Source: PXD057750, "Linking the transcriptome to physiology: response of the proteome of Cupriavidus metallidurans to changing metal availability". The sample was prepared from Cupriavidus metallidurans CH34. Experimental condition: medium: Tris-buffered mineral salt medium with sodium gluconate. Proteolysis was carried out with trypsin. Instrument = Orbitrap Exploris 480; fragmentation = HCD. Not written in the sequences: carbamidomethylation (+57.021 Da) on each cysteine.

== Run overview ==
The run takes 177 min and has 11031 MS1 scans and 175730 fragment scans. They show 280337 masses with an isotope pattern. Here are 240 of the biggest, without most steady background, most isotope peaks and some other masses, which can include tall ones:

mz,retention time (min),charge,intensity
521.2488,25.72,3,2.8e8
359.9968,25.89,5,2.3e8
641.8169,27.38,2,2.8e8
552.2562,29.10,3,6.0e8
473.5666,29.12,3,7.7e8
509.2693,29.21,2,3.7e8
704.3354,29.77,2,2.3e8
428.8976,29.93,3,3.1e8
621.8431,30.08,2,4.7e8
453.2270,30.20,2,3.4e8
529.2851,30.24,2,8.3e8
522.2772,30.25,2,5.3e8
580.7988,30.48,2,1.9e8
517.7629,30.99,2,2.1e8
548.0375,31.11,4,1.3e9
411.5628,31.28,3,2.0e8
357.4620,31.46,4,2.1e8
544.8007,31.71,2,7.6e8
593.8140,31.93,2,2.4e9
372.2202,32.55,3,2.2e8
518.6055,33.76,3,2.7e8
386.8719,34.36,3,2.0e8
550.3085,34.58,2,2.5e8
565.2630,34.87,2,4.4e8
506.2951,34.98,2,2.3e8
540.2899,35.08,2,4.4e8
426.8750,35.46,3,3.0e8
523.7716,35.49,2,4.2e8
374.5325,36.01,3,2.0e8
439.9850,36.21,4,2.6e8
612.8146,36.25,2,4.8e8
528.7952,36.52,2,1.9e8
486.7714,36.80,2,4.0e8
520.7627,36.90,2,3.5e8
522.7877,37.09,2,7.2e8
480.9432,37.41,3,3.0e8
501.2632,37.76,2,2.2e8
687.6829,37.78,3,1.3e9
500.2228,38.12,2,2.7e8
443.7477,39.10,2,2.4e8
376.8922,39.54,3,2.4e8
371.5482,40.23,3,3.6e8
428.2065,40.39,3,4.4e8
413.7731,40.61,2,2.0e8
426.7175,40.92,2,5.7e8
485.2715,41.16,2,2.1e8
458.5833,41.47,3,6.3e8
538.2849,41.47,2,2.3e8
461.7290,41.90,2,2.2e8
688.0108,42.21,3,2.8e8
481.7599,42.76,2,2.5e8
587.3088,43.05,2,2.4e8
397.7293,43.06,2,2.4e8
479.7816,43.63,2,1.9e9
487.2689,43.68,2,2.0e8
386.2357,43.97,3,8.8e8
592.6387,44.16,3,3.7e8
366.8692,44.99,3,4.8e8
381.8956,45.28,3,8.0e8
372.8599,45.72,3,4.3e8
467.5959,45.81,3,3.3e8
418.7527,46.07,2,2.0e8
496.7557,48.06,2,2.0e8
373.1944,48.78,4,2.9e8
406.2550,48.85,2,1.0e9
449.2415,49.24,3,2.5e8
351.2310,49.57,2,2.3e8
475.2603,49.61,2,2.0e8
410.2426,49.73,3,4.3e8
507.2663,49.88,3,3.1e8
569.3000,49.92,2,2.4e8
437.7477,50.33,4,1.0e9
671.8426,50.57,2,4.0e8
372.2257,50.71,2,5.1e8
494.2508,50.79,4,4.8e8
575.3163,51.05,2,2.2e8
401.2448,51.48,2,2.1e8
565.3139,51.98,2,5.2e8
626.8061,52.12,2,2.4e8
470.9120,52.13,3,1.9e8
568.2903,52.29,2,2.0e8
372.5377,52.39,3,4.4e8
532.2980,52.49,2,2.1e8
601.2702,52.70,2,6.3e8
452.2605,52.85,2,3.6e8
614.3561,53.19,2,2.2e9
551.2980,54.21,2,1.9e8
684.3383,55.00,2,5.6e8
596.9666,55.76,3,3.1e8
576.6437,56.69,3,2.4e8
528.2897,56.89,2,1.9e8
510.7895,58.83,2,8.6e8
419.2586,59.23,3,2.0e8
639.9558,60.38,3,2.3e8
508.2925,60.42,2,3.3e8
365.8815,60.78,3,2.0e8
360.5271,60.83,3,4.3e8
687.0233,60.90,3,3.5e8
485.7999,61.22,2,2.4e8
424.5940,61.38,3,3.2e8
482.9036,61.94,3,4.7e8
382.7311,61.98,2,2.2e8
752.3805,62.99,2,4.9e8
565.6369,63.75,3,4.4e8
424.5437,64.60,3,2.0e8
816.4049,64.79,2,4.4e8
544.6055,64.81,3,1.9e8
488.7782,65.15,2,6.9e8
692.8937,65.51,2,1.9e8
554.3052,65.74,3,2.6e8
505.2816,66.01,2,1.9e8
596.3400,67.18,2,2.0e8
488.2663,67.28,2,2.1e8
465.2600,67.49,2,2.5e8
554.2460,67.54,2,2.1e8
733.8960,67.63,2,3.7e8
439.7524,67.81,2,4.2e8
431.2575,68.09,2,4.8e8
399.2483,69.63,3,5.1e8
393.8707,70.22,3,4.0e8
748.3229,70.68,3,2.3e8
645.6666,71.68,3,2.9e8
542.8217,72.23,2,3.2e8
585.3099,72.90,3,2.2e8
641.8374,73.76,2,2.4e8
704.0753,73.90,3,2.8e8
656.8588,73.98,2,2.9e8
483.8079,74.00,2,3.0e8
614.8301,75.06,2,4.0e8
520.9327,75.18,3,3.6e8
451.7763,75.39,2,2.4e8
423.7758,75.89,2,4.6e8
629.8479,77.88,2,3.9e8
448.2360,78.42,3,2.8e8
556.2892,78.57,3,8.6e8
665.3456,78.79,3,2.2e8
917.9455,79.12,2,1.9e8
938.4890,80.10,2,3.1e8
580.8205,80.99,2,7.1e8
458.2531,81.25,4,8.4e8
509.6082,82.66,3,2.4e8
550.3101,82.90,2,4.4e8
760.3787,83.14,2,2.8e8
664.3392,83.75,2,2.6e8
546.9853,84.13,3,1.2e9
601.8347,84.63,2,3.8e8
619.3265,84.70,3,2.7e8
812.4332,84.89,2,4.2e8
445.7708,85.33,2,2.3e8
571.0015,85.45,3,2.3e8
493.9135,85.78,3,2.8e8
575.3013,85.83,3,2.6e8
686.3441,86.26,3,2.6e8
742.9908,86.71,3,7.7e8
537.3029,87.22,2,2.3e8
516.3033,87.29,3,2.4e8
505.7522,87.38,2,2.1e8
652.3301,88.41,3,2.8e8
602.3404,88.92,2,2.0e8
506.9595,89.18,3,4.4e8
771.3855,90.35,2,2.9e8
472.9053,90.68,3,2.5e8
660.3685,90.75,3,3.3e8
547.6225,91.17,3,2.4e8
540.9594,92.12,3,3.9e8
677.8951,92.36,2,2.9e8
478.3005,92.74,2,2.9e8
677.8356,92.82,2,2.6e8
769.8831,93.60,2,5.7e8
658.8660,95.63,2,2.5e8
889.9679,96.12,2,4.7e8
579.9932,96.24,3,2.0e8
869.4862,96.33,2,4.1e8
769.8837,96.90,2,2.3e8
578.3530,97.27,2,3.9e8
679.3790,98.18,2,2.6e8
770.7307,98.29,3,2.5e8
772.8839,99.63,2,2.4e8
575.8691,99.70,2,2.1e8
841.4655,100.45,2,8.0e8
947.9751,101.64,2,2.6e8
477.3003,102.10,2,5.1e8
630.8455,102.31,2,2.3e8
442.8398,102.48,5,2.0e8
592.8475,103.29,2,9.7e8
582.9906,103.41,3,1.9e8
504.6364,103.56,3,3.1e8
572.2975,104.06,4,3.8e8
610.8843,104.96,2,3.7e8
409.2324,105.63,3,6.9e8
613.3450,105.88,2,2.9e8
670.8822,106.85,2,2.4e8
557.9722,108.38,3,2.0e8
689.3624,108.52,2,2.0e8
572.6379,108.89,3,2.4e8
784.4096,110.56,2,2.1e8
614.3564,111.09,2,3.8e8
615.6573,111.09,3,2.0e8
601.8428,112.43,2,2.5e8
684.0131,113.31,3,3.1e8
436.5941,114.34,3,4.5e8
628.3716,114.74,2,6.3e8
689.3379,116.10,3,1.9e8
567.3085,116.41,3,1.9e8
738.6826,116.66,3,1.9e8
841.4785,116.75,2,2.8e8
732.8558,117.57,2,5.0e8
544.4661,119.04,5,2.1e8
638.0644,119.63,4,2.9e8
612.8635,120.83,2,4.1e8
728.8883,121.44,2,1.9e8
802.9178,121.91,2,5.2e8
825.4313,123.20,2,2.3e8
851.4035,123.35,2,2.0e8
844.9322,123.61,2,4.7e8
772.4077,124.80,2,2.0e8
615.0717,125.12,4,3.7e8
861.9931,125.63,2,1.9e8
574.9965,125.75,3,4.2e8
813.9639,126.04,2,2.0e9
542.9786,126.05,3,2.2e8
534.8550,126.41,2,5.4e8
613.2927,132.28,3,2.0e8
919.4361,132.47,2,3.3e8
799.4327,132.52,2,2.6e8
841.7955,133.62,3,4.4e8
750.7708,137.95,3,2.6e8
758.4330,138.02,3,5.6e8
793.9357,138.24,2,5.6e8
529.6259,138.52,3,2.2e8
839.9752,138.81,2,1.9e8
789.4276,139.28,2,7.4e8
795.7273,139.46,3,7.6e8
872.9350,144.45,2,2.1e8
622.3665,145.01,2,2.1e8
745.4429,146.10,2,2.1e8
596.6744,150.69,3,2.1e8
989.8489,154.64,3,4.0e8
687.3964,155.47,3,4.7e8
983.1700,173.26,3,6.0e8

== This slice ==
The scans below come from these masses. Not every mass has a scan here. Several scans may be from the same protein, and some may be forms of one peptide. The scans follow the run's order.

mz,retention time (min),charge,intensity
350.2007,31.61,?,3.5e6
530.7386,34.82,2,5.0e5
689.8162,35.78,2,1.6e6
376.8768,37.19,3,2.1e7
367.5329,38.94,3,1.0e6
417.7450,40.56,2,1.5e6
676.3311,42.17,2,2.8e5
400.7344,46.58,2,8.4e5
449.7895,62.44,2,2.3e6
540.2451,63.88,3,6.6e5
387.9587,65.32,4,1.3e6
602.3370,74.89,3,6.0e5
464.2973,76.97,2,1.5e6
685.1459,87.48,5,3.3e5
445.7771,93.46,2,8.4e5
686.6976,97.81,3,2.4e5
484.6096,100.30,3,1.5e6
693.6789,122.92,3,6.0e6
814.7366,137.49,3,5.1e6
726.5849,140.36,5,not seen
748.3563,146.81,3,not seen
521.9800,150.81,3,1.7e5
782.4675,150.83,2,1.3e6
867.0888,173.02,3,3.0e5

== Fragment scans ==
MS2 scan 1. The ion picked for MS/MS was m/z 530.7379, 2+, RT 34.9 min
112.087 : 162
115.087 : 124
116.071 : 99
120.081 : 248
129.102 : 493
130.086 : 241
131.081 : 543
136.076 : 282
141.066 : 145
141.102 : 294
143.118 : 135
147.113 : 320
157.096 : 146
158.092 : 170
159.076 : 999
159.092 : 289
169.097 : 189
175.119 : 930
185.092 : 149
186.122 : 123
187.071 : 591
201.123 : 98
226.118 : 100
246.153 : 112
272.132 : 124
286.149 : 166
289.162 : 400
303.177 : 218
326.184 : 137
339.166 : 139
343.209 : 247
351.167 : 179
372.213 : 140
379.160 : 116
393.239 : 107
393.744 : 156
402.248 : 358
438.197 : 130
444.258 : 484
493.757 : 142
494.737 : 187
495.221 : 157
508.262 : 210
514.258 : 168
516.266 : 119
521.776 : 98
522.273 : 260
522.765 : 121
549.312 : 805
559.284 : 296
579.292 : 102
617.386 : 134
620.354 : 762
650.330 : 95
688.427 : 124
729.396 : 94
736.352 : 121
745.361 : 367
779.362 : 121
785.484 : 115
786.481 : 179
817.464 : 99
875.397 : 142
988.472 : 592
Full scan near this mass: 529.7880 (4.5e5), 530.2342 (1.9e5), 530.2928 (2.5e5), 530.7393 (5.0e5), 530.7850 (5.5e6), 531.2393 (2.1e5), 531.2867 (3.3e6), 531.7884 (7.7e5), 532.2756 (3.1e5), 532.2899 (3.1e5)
Leading candidate: DAEWDTPAR
Conf.: 99%
Annotation: 175.119 is y1 +R | 246.153 is y2 +A | 343.209 is y3 +P | 444.258 is y4 +T | 559.284 is y5 +D | 745.361 is y6 +W | 187.071 is b2 +DA | 158.092 is y1-17 | 326.184 is y3-17 | 159.076 is a2 | 112.087 is R-17 immonium | 159.092 is W immonium

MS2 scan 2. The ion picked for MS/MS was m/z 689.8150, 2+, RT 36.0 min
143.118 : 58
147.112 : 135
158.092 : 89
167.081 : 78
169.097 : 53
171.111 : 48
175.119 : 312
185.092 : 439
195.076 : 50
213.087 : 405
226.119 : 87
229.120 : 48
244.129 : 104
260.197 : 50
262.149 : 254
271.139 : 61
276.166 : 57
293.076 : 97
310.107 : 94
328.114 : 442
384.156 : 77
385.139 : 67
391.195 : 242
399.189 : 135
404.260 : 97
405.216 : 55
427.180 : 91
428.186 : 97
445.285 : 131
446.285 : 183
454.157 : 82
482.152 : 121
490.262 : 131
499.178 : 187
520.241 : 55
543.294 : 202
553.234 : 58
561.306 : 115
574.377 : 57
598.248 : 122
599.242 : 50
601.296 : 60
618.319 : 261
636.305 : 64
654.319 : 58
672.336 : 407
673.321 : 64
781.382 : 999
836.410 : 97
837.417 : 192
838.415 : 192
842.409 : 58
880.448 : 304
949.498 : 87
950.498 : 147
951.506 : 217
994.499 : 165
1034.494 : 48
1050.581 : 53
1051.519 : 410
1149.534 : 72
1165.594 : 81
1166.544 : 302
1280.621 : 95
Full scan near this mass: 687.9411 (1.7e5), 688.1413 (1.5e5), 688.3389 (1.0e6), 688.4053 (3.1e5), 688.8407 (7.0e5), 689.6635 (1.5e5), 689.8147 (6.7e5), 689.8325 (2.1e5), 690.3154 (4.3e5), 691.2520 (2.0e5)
Leading candidate: DPDGNVYQVESR
Conf.: 99%
Annotation: 175.119 is y1 +R | 262.149 is y2 +S | 391.195 is y3 +E | 490.262 is y4 +V | 618.319 is y5 +Q | 781.382 is y6 +Y | 880.448 is y7 +V | 994.499 is y8 +N | 1051.519 is y9 +G | 1166.544 is y10 +D | 213.087 is b2 +DP | 328.114 is b3 +D | 385.139 is b4 +G | 499.178 is b5 +N | 598.248 is b6 +V | 158.092 is y1-17 | 601.296 is y5-17 | 1034.494 is y9-17 | 1149.534 is y10-17 | 195.076 is b2-18 | 310.107 is b3-18 | 482.152 is b5-17 | 185.092 is a2 | 229.120 is int VE | 271.139 is int GNV | 520.241 is int YQVE

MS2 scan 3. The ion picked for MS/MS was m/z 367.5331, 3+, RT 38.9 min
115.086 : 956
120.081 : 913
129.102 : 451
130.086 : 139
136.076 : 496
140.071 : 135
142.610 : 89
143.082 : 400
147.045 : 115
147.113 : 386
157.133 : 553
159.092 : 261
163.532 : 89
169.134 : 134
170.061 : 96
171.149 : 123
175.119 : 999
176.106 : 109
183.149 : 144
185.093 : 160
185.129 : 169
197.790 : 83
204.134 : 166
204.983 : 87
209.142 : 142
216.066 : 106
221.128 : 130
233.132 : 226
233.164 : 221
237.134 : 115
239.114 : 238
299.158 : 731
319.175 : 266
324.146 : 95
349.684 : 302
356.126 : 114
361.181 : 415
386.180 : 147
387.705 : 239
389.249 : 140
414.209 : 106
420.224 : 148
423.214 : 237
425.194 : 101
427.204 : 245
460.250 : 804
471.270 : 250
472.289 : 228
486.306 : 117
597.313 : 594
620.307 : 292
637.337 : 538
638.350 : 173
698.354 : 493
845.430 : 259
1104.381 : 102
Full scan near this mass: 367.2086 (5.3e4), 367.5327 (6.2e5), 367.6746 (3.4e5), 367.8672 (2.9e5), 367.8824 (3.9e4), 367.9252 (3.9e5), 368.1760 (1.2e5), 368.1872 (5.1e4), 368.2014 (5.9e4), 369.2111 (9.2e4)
Leading candidate: AAIFTHVADR
Conf.: 99%
Annotation: 175.119 is y1 +R | 361.181 is y3 +AD | 460.250 is y4 +V | 597.313 is y5 +H | 299.158 is y5^2 | 698.354 is y6 +T | 349.684 is y6^2 | 845.430 is y7 +F | 423.214 is y7^2 | 143.082 is b2 +AA | 414.209 is y7-18^2 | 115.086 is a2 | 157.133 is int AI-28 | 185.129 is int AI | 237.134 is int HV | 239.114 is int TH | 386.180 is int FTH | 120.081 is F immonium

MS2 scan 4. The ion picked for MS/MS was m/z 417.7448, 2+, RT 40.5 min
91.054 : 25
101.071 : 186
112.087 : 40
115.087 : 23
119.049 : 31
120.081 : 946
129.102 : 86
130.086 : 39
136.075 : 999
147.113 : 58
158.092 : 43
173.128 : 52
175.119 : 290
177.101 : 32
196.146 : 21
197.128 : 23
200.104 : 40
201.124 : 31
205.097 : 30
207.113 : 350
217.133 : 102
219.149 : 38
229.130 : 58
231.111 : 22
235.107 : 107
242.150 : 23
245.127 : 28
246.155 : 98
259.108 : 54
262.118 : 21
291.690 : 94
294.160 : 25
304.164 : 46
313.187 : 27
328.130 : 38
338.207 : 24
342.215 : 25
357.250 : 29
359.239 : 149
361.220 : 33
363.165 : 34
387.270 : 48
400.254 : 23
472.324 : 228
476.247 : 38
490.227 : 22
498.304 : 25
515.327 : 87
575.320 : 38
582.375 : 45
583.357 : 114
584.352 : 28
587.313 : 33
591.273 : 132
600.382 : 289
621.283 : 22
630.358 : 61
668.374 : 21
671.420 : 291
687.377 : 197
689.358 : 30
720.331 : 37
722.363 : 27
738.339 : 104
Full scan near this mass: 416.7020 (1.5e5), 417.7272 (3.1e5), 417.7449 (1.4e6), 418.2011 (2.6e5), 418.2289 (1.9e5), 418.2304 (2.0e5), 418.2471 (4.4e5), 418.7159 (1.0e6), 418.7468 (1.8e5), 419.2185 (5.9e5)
Leading candidate: YAQLLAR
Conf.: 99%
Annotation: 175.119 is y1 +R | 246.155 is y2 +A | 359.239 is y3 +L | 472.324 is y4 +L | 600.382 is y5 +Q | 671.420 is y6 +A | 235.107 is b2 +YA | 363.165 is b3 +Q | 476.247 is b4 +L | 158.092 is y1-17 | 229.130 is y2-17 | 342.215 is y3-17 | 583.357 is y5-17 | 207.113 is a2 | 200.104 is int AQ | 242.150 is int QL | 313.187 is int AQL | 101.071 is Q immonium | 112.087 is R-17 immonium | 136.075 is Y immonium

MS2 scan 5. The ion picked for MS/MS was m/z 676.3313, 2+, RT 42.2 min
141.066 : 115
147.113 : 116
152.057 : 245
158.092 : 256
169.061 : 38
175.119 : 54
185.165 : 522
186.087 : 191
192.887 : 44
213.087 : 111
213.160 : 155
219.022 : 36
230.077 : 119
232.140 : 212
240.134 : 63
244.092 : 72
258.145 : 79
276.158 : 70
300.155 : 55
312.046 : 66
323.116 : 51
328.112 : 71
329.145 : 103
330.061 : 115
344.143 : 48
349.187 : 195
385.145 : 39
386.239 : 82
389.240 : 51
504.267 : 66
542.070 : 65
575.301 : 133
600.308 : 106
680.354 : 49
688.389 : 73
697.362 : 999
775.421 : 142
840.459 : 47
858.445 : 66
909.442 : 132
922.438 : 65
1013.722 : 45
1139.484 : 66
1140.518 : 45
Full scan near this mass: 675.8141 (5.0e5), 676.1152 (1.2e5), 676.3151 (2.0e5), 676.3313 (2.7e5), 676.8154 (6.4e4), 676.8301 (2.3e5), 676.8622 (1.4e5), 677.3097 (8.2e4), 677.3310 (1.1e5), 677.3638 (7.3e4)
Leading candidate: VIDDPDPPVGN(deam)GR
Conf.: 95%
Annotation: 175.119 is y1 +R | 232.140 is y2 +G | 600.308 is y6 | 697.362 is y7 +P | 349.187 is y7^2 | 909.442 is y9 +PD | 1139.484 is y11 +DD | 213.160 is b2 +VI | 158.092 is y1-17 | 185.165 is a2 | 213.087 is int DP | 230.077 is int GN(deam)G | 328.112 is int DDP | 329.145 is int VGN(deam)G | 344.143 is int IDD

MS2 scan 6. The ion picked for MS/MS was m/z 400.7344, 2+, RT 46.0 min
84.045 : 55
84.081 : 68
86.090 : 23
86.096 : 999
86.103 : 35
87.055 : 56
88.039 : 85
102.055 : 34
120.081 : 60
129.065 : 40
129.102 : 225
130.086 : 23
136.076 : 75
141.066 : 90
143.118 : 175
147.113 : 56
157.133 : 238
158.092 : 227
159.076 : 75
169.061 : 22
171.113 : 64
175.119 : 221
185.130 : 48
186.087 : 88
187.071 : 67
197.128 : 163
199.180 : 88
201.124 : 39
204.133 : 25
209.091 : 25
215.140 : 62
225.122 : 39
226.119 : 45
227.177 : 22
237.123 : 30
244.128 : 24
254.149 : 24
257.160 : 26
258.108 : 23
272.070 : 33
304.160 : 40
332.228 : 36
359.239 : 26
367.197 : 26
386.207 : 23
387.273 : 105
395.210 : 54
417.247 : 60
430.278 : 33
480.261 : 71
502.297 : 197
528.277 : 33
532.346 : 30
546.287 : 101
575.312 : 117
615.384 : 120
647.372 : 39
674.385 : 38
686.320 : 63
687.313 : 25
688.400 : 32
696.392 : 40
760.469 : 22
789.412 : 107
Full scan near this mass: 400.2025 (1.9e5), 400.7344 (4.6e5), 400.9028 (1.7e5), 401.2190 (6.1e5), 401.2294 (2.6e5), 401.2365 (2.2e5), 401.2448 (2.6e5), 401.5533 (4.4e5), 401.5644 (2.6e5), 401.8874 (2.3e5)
Leading candidate: NAIDLVR
Conf.: 65%
Annotation: 175.119 is y1 +R | 387.273 is y3 +LV | 502.297 is y4 +D | 615.384 is y5 +I | 186.087 is b2 +NA | 257.160 is y2-17 | 169.061 is b2-17 | 87.055 is a1 | 158.092 is a2 | 86.096 is L/I immonium | 88.039 is D immonium
Likely interfering peptide: ELGLDKEIER, charge 3, m/z 401.22; its peaks: 304.160 is y2 | 417.247 is y3 | 546.287 is y4 | 674.385 is y5 | 789.412 is y6

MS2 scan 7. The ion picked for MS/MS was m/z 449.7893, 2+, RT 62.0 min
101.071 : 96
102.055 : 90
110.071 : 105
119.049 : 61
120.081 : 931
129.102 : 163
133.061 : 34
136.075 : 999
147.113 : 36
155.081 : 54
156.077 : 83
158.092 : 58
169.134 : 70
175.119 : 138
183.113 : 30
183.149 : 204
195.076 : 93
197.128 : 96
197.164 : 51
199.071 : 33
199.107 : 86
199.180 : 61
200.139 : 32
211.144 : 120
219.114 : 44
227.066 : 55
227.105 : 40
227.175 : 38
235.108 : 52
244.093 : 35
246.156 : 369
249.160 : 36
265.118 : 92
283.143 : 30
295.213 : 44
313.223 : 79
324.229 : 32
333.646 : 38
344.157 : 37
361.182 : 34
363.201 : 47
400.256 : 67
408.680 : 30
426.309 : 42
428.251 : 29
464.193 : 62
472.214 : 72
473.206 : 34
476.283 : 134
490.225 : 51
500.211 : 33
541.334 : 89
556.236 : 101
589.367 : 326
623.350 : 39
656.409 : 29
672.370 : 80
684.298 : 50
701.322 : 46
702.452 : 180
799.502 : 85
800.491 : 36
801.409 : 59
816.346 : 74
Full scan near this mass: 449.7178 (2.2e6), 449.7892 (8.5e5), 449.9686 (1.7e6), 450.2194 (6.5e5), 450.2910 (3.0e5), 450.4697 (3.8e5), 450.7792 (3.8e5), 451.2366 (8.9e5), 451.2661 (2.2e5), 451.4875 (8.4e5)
Leading candidate: VPIILTSR
Conf.: 99%
Annotation: 175.119 is y1 +R | 363.201 is y3 +TS | 476.283 is y4 +L | 589.367 is y5 +I | 702.452 is y6 +I | 799.502 is y7 +P | 400.256 is y7^2 | 197.128 is b2 +VP | 158.092 is y1-17 | 169.134 is a2

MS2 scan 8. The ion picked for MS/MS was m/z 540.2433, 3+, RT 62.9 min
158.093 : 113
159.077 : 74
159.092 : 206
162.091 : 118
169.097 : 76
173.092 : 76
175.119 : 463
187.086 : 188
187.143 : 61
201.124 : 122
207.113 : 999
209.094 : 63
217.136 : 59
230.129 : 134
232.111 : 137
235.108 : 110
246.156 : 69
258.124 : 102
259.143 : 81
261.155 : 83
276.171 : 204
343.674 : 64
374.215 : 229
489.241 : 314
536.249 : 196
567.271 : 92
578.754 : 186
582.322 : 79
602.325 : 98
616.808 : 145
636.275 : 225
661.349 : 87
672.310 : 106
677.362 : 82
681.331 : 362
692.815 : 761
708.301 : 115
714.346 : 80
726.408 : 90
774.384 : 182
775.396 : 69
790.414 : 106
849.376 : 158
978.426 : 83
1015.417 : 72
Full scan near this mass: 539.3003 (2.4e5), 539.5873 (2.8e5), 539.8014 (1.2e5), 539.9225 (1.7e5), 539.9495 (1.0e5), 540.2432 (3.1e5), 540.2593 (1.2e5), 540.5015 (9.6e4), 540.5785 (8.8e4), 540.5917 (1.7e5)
Leading candidate: SFLDRYEGDEMTR
Conf.: 99%
Annotation: 175.119 is y1 +R | 276.171 is y2 +T | 536.249 is y4 +EM | 708.301 is y6 +GD | 578.754 is y9^2 +RYE | 636.275 is y10^2 +D | 692.815 is y11^2 +L | 235.108 is b2 +SF | 158.093 is y1-17 | 259.143 is y2-17 | 207.113 is a2

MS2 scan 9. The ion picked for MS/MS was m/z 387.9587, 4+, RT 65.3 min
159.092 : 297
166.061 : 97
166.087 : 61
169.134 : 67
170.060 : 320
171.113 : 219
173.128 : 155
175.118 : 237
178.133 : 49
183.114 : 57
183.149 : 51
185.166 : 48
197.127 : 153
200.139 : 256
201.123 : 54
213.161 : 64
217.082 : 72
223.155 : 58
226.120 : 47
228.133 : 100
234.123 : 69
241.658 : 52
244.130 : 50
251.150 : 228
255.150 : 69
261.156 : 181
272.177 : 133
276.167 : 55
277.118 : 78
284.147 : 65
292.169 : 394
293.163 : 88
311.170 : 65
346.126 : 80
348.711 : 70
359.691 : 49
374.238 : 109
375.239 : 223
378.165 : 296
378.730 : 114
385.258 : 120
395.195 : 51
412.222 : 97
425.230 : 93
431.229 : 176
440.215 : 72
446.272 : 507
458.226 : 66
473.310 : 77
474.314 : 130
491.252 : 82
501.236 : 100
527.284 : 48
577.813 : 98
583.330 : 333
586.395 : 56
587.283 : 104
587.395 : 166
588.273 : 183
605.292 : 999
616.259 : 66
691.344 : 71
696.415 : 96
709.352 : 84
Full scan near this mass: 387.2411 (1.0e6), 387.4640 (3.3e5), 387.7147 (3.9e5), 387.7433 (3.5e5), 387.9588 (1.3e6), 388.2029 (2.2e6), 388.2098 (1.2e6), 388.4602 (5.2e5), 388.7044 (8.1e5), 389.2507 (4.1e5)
Leading candidate: GSLHTDELLHAVTR
Conf.: 99%
Annotation: 175.118 is y1 +R | 276.167 is y2 +T | 375.239 is y3 +V | 446.272 is y4 +A | 583.330 is y5 +H | 292.169 is y5^2 | 696.415 is y6 +L | 348.711 is y6^2 | 527.284 is y9^2 +DEL | 577.813 is y10^2 +T | 431.229 is y11^3 +H | 346.126 is int TDE

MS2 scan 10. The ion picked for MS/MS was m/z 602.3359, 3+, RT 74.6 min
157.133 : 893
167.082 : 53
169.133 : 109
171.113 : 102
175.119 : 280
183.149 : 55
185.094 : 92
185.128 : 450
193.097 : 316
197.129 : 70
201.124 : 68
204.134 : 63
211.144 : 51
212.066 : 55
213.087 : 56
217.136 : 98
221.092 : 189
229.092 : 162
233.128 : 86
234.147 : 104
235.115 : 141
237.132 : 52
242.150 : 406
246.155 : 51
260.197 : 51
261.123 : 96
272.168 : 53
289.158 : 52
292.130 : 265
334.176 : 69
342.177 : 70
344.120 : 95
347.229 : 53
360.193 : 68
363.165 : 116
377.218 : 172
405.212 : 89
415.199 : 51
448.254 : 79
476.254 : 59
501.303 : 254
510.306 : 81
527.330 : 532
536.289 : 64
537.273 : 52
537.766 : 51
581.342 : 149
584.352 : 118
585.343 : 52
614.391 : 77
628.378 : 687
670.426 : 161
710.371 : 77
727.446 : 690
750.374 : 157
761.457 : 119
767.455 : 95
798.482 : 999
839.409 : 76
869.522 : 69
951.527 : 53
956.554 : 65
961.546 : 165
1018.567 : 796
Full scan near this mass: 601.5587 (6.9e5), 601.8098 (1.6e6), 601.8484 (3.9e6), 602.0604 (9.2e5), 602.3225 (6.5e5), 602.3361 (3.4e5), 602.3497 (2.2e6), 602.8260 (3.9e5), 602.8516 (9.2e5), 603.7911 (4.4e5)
Leading candidate: HVVEAVDVSGAAPVVTVR
Conf.: 85%
Annotation: 175.119 is y1 +R | 670.426 is y6 | 869.522 is y9 +GAA | 956.554 is y10 +S | 237.132 is b2 +HV | 233.128 is b4^2 +VE | 536.289 is b5 +A | 750.374 is b7 +VD

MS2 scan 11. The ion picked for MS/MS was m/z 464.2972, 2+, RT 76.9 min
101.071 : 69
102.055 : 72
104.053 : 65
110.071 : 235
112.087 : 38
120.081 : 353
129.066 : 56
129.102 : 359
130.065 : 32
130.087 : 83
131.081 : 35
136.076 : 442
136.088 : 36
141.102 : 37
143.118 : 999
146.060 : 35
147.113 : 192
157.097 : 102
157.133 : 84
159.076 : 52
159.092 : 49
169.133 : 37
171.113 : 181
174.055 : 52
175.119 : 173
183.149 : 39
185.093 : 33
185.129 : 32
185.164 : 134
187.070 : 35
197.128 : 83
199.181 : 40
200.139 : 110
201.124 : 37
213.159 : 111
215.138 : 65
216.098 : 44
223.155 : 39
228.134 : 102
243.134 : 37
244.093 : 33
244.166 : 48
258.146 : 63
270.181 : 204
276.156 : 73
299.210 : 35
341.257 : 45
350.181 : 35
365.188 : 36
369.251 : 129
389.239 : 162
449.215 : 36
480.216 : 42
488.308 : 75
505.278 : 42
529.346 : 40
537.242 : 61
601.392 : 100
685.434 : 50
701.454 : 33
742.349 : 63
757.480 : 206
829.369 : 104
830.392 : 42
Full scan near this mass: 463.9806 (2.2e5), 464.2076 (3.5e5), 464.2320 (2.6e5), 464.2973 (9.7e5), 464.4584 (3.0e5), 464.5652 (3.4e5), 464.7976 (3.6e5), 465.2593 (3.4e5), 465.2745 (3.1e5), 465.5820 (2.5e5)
Leading candidate: GIGVLVIEK
Conf.: 99%
Annotation: 147.113 is y1 +K | 276.156 is y2 +E | 389.239 is y3 +I | 488.308 is y4 +V | 601.392 is y5 +L | 757.480 is y7 +GV | 171.113 is b2 +GI | 228.134 is b3 +G | 129.102 is y1-18 | 130.087 is y1-17 | 258.146 is y2-18 | 143.118 is a2 | 200.139 is a3 | 270.181 is int IGV | 369.251 is int GVLV | 102.055 is E immonium

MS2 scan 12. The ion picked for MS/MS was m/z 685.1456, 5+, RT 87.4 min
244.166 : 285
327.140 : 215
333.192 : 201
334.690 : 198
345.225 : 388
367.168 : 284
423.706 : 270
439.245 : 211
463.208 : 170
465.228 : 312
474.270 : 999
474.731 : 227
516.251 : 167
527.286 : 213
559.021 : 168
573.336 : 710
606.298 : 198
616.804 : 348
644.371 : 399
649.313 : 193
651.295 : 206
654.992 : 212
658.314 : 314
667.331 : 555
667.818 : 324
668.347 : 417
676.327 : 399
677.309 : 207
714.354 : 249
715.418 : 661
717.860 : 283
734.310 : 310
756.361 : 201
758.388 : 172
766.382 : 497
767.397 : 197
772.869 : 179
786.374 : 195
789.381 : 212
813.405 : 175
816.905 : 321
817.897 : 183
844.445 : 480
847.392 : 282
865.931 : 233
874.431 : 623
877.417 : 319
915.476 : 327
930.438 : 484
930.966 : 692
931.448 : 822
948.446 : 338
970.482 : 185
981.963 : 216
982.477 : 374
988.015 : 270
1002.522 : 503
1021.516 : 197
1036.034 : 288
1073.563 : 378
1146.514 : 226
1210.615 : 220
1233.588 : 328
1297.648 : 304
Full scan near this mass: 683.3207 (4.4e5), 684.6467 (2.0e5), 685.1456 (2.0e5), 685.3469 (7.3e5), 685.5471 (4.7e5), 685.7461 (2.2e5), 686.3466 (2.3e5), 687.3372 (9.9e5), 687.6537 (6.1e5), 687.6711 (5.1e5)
Leading candidate: QVAEEHGLTLGDTPIIDTPHSHASAEAAVEAVR
Conf.: 99%
Annotation: 345.225 is y3 +AVR | 474.270 is y4 +E | 573.336 is y5 +V | 644.371 is y6 +A | 715.418 is y7 +A | 844.445 is y8 +E | 915.476 is y9 +A | 1002.522 is y10 +S | 1073.563 is y11 +A | 1210.615 is y12 +H | 1297.648 is y13 +S | 717.860 is y14^2 +H | 766.382 is y15^2 +P | 816.905 is y16^2 +T | 874.431 is y17^2 +D | 930.966 is y18^2 +I | 1036.034 is y20^2 +PI | 676.327 is b13^2 | 734.310 is b7-17 | 367.168 is b7-18^2 | 847.392 is b8-17 | 423.706 is b8-18^2 | 948.446 is b9-17 | 474.731 is b9-17^2 | 1233.588 is b12-17 | 616.804 is b12-18^2 | 667.331 is b13-18^2 | 667.818 is b13-17^2 | 772.869 is b15-17^2

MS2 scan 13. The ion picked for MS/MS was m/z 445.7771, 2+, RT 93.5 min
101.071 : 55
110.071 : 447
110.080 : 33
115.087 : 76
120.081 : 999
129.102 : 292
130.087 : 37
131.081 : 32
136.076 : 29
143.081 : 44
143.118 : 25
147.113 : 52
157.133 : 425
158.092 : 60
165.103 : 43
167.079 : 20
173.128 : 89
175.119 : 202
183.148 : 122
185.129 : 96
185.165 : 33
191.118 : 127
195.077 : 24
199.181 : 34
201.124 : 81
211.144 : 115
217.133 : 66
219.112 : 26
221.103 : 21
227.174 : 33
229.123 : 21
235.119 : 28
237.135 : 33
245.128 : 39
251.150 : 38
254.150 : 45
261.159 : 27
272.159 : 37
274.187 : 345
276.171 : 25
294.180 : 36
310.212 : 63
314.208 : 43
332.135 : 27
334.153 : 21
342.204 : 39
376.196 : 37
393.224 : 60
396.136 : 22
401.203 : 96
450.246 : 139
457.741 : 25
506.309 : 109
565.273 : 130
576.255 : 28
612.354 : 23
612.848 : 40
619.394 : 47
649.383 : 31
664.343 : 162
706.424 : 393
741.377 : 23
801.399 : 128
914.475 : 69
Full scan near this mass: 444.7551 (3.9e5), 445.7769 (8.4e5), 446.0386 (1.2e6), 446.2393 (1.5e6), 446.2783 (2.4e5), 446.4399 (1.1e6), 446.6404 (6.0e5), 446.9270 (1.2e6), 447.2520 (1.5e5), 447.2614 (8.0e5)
Leading candidate: AISLLFAR
Conf.: 99%
Annotation: 175.119 is y1 +R | 393.224 is y3 +FA | 506.309 is y4 +L | 619.394 is y5 +L | 706.424 is y6 +S | 185.129 is b2 +AI | 272.159 is b3 +S | 158.092 is y1-17 | 376.196 is y3-17 | 254.150 is b3-18 | 157.133 is a2 | 173.128 is int IS-28 | 199.181 is int LL-28 | 201.124 is int IS | 227.174 is int LL | 261.159 is int LF | 314.208 is int ISL | 120.081 is F immonium
Likely interfering peptide: AFQM(ox)HPFKPLVLHVDFQR, charge 5, m/z 446.04; its peaks: 219.112 is b2 | 450.246 is y3 | 565.273 is y4 | 664.343 is y5 | 801.399 is y6

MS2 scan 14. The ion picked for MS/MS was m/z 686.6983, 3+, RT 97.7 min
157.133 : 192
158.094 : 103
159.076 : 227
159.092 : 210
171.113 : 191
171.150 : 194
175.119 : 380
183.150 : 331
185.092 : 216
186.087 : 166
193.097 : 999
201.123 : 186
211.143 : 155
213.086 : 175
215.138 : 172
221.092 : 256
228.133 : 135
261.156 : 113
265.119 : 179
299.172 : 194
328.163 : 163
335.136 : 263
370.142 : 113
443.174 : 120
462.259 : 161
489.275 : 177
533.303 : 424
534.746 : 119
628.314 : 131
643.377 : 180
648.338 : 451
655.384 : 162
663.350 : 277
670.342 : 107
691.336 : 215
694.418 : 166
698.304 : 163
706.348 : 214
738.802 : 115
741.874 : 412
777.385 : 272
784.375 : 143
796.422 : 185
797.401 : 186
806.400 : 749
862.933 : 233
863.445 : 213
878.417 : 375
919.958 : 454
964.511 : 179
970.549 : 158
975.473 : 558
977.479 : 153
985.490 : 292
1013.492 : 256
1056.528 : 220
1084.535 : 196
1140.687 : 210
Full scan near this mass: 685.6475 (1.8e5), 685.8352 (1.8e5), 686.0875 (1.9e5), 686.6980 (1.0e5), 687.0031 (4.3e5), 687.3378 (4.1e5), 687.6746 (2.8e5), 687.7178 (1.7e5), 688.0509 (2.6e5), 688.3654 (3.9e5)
Leading candidate: not identified

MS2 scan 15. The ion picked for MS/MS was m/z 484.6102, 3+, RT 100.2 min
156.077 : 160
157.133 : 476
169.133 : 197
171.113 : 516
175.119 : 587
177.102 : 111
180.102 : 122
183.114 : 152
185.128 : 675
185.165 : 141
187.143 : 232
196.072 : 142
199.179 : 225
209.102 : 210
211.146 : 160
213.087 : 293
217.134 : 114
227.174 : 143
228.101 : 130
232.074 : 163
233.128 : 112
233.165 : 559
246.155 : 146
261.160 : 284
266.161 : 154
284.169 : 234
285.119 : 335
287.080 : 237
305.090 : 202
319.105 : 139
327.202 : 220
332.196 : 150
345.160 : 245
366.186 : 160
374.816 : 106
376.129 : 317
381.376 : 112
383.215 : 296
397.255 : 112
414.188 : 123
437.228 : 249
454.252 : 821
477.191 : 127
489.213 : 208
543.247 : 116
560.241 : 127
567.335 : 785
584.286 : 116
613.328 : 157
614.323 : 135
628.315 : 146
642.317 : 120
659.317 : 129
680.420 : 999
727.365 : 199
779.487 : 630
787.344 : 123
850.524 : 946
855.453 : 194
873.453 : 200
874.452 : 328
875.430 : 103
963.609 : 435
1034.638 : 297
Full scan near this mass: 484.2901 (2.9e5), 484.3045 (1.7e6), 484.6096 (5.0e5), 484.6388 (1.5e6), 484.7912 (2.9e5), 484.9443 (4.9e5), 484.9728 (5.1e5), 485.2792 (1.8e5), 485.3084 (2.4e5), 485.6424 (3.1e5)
Leading candidate: IGSCAIAVLIAHAR
Conf.: 99%
Annotation: 175.119 is y1 +R | 246.155 is y2 +A | 383.215 is y3 +H | 454.252 is y4 +A | 567.335 is y5 +I | 284.169 is y5^2 | 680.420 is y6 +L | 779.487 is y7 +V | 850.524 is y8 +A | 963.609 is y9 +I | 1034.638 is y10 +A | 171.113 is b2 +IG | 489.213 is b5 +SCA | 366.186 is y3-17 | 437.228 is y4-17 | 332.196 is y6-17^2 | 584.286 is b6-18 | 157.133 is int AI-28 | 185.128 is int AI | 199.179 is int LI-28 | 209.102 is int AH | 227.174 is int LI | 232.074 is int CA | 287.080 is int GSC-18 | 305.090 is int GSC | 319.105 is int SCA | 345.160 is int CAI | 376.129 is int GSCA

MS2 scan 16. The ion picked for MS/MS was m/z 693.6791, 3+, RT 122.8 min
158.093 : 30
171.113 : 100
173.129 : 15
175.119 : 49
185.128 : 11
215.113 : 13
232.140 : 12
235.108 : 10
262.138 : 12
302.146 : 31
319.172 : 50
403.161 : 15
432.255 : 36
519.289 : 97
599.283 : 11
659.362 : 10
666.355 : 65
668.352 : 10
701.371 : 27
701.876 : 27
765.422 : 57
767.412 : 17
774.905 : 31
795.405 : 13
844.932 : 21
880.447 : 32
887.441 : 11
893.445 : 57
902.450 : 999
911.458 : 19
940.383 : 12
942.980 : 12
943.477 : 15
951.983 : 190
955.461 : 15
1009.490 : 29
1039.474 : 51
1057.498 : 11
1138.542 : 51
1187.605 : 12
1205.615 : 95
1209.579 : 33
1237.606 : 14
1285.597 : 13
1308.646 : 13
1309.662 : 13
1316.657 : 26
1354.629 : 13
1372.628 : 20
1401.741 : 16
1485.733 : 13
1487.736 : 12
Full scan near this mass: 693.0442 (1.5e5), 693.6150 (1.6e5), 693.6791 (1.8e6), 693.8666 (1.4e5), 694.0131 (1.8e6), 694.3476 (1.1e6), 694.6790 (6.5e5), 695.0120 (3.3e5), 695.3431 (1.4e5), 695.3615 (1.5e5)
Leading candidate: none found

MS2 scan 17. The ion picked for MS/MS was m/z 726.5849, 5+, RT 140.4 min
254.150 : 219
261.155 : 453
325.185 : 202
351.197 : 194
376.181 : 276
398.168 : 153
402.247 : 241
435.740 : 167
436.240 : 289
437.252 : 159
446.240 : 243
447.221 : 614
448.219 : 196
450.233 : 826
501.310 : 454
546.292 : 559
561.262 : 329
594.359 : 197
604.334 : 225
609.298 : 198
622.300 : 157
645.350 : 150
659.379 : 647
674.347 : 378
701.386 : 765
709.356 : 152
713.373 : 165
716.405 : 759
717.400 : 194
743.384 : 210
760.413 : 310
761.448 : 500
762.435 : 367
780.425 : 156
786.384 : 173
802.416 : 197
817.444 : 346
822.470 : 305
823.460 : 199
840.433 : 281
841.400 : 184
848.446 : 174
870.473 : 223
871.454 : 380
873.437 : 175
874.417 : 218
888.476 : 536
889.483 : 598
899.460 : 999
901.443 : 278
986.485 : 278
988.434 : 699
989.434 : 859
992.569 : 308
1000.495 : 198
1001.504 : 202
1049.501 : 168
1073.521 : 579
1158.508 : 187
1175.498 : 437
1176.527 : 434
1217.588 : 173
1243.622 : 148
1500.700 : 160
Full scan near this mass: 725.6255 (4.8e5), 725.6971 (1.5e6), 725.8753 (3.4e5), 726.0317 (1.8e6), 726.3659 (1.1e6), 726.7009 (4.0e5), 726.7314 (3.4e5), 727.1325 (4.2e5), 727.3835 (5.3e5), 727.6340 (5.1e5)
Leading candidate: LSHVFAMDVPTYHKPLFITDAAVNIFPTLNEK
Conf.: 60%
Other possibilities: MVLPYPAGGPTDLLARVVAVKMGESMGQSVVVDNK [10%]
The fragments do not clearly separate these candidates.
Annotation under the best match: 604.334 is y5 | 701.386 is y6 +P | 351.197 is y6^2 | 848.446 is y7 +F | 437.252 is b4 | 1000.495 is b9 | 888.476 is y16-17^2 | 1001.504 is b9 isotope
Likely interfering peptide: FPGNETNLDWIQTIVADNK, charge 3, m/z 725.70; its peaks: 261.155 is y2 | 376.181 is y3 | 447.221 is y4 | 546.292 is y5 | 659.379 is y6 | 988.434 is b9

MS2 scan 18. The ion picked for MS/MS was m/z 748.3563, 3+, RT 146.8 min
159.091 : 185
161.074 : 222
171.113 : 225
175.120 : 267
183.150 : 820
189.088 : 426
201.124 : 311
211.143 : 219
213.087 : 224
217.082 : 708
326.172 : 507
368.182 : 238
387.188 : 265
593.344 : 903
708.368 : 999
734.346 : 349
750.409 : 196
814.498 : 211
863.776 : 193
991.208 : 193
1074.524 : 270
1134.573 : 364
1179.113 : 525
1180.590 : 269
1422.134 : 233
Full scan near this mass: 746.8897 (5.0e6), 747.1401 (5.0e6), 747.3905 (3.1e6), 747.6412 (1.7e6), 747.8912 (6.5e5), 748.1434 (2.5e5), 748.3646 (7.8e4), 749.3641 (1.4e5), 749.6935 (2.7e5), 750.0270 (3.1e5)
Leading candidate: unknown

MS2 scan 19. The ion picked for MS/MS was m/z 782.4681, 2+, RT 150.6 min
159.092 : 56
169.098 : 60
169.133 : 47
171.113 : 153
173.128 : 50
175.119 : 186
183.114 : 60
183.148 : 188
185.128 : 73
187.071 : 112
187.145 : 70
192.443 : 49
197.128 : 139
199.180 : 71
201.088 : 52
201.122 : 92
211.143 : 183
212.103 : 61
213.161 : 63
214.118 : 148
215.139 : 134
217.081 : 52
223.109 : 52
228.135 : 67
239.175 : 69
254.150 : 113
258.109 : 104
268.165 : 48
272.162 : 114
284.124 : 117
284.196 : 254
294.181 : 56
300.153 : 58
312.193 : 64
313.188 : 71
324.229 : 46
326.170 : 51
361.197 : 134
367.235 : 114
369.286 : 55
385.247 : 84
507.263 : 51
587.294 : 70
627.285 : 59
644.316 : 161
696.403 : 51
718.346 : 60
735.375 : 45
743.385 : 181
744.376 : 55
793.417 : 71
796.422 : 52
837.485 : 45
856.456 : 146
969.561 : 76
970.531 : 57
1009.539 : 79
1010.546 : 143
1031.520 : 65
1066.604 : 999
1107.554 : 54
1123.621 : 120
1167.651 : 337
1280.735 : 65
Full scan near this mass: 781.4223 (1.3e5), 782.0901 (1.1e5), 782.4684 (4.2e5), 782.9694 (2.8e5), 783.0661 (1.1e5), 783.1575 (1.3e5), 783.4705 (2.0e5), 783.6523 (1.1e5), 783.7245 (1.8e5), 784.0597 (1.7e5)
Leading candidate: LGLITPLLVGPEWR
Conf.: 99%
Annotation: 175.119 is y1 +R | 361.197 is y2 +W | 587.294 is y4 +PE | 644.316 is y5 +G | 743.385 is y6 +V | 856.456 is y7 +L | 969.561 is y8 +L | 1066.604 is y9 +P | 1167.651 is y10 +T | 1280.735 is y11 +I | 171.113 is b2 +LG | 284.196 is b3 +L | 627.285 is y5-17 | 183.148 is int PL-28 | 187.145 is int IT-28 | 197.128 is int IT-18 | 211.143 is int PL | 213.161 is int LV | 215.139 is int IT | 254.150 is int VGP | 284.124 is int GPE | 294.181 is int ITP-18 | 312.193 is int ITP | 324.229 is int PLL | 367.235 is int LVGP | 385.247 is int GLIT | 159.092 is W immonium

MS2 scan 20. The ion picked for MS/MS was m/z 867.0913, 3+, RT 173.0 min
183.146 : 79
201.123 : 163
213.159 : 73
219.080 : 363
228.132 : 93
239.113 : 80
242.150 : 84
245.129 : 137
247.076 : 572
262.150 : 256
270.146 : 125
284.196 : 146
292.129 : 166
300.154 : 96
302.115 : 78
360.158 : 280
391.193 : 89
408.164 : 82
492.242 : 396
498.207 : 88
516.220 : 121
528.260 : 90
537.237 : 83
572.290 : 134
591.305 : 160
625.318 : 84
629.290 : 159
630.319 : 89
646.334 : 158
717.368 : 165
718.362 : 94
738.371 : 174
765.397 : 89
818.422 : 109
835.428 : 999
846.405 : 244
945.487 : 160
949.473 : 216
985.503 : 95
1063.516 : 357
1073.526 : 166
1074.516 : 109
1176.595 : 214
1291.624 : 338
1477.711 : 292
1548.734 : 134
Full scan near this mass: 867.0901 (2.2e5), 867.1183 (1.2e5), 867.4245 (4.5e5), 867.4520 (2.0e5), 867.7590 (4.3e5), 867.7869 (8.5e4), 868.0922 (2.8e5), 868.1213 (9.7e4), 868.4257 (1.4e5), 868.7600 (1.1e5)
Leading candidate: DMISSILAGYAWDLNNPFVTESR
Conf.: 99%
Annotation: 262.150 is y2 +SR | 391.193 is y3 +E | 492.242 is y4 +T | 591.305 is y5 +V | 738.371 is y6 +F | 835.428 is y7 +P | 949.473 is y8 +N | 1063.516 is y9 +N | 1176.595 is y10 +L | 1291.624 is y11 +D | 1477.711 is y12 +W | 1548.734 is y13 +A | 247.076 is b2 +DM | 360.158 is b3 +I | 245.129 is y2-17 | 516.220 is b5-18 | 629.290 is b6-18 | 219.080 is a2 | 201.123 is int IS | 228.132 is int LN | 242.150 is int LAG | 292.129 is int AGY | 302.115 is int WD

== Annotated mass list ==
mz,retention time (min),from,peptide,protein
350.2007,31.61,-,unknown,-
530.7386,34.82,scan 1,DAEWDTPAR,"Monooxygenase, FAD-binding:FAD dependent oxidoreductase:Tryptophan halogenase (Q1LF24)"
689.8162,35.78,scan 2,DPDGNVYQVESR,"Monooxygenase, FAD-binding:FAD dependent oxidoreductase:Tryptophan halogenase (Q1LF24)"
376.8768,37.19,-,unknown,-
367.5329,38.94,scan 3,AAIFTHVADR,"Monooxygenase, FAD-binding:FAD dependent oxidoreductase:Tryptophan halogenase (Q1LF24)"
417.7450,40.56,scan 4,YAQLLAR,ptb
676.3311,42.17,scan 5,VIDDPDPPVGN(deam)GR,Short-chain dehydrogenase putative 3-oxoacyl-(Acyl-carrier-protein) reductase (Q1LEB8)
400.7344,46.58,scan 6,NAIDLVR (uncertain),"ptb, if the peptide is right"
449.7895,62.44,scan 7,VPIILTSR,ptb
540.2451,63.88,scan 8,SFLDRYEGDEMTR,"Monooxygenase, FAD-binding:FAD dependent oxidoreductase:Tryptophan halogenase (Q1LF24)"
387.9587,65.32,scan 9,GSLHTDELLHAVTR,ptb
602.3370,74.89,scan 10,HVVEAVDVSGAAPVVTVR,"Monooxygenase, FAD-binding:FAD dependent oxidoreductase:Tryptophan halogenase (Q1LF24)"
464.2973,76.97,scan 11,GIGVLVIEK,"Monooxygenase, FAD-binding:FAD dependent oxidoreductase:Tryptophan halogenase (Q1LF24)"
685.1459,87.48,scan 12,QVAEEHGLTLGDTPIIDTPHSHASAEAAVEAVR,ptb
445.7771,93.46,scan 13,AISLLFAR,Short-chain dehydrogenase putative 3-oxoacyl-(Acyl-carrier-protein) reductase (Q1LEB8)
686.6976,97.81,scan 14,unknown,-
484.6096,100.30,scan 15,IGSCAIAVLIAHAR,ptb
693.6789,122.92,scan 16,unknown,-
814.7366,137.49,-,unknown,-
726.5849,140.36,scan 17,LSHVFAMDVPTYHKPLFITDAAVNIFPTLNEK (uncertain),"ptb, if the peptide is right"
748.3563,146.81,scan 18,unknown,-
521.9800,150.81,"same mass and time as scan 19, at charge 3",LGLITPLLVGPEWR,ptb
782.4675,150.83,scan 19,LGLITPLLVGPEWR,ptb
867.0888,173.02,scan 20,DMISSILAGYAWDLNNPFVTESR,"Monooxygenase, FAD-binding:FAD dependent oxidoreductase:Tryptophan halogenase (Q1LF24)"

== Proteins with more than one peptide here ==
- Scans 1, 2, 3, 8, 10, 11 and 20: 7 peptides of Monooxygenase, FAD-binding:FAD dependent oxidoreductase:Tryptophan halogenase (Rmet_4387, Q1LF24). These scans cover residues 28-36, 127-156, 184-193, 236-248, 265-273 and 375-397 of its 409 residues.
- Scans 4, 7, 9, 12, 15 and 19: 6 peptides of Phosphate acetyltransferase (Phosphotransacetylase) (ptb, Q1LQX7). These scans cover residues 10-16, 45-58, 61-93, 103-116, 278-285 and 293-306 of its 316 residues. Scans 6 and 17 may belong here too.
- Scans 5 and 13: 2 peptides of Short-chain dehydrogenase putative 3-oxoacyl-(Acyl-carrier-protein) reductase (Rmet_4646, Q1LEB8). These scans cover residues 74-94 of its 317 residues.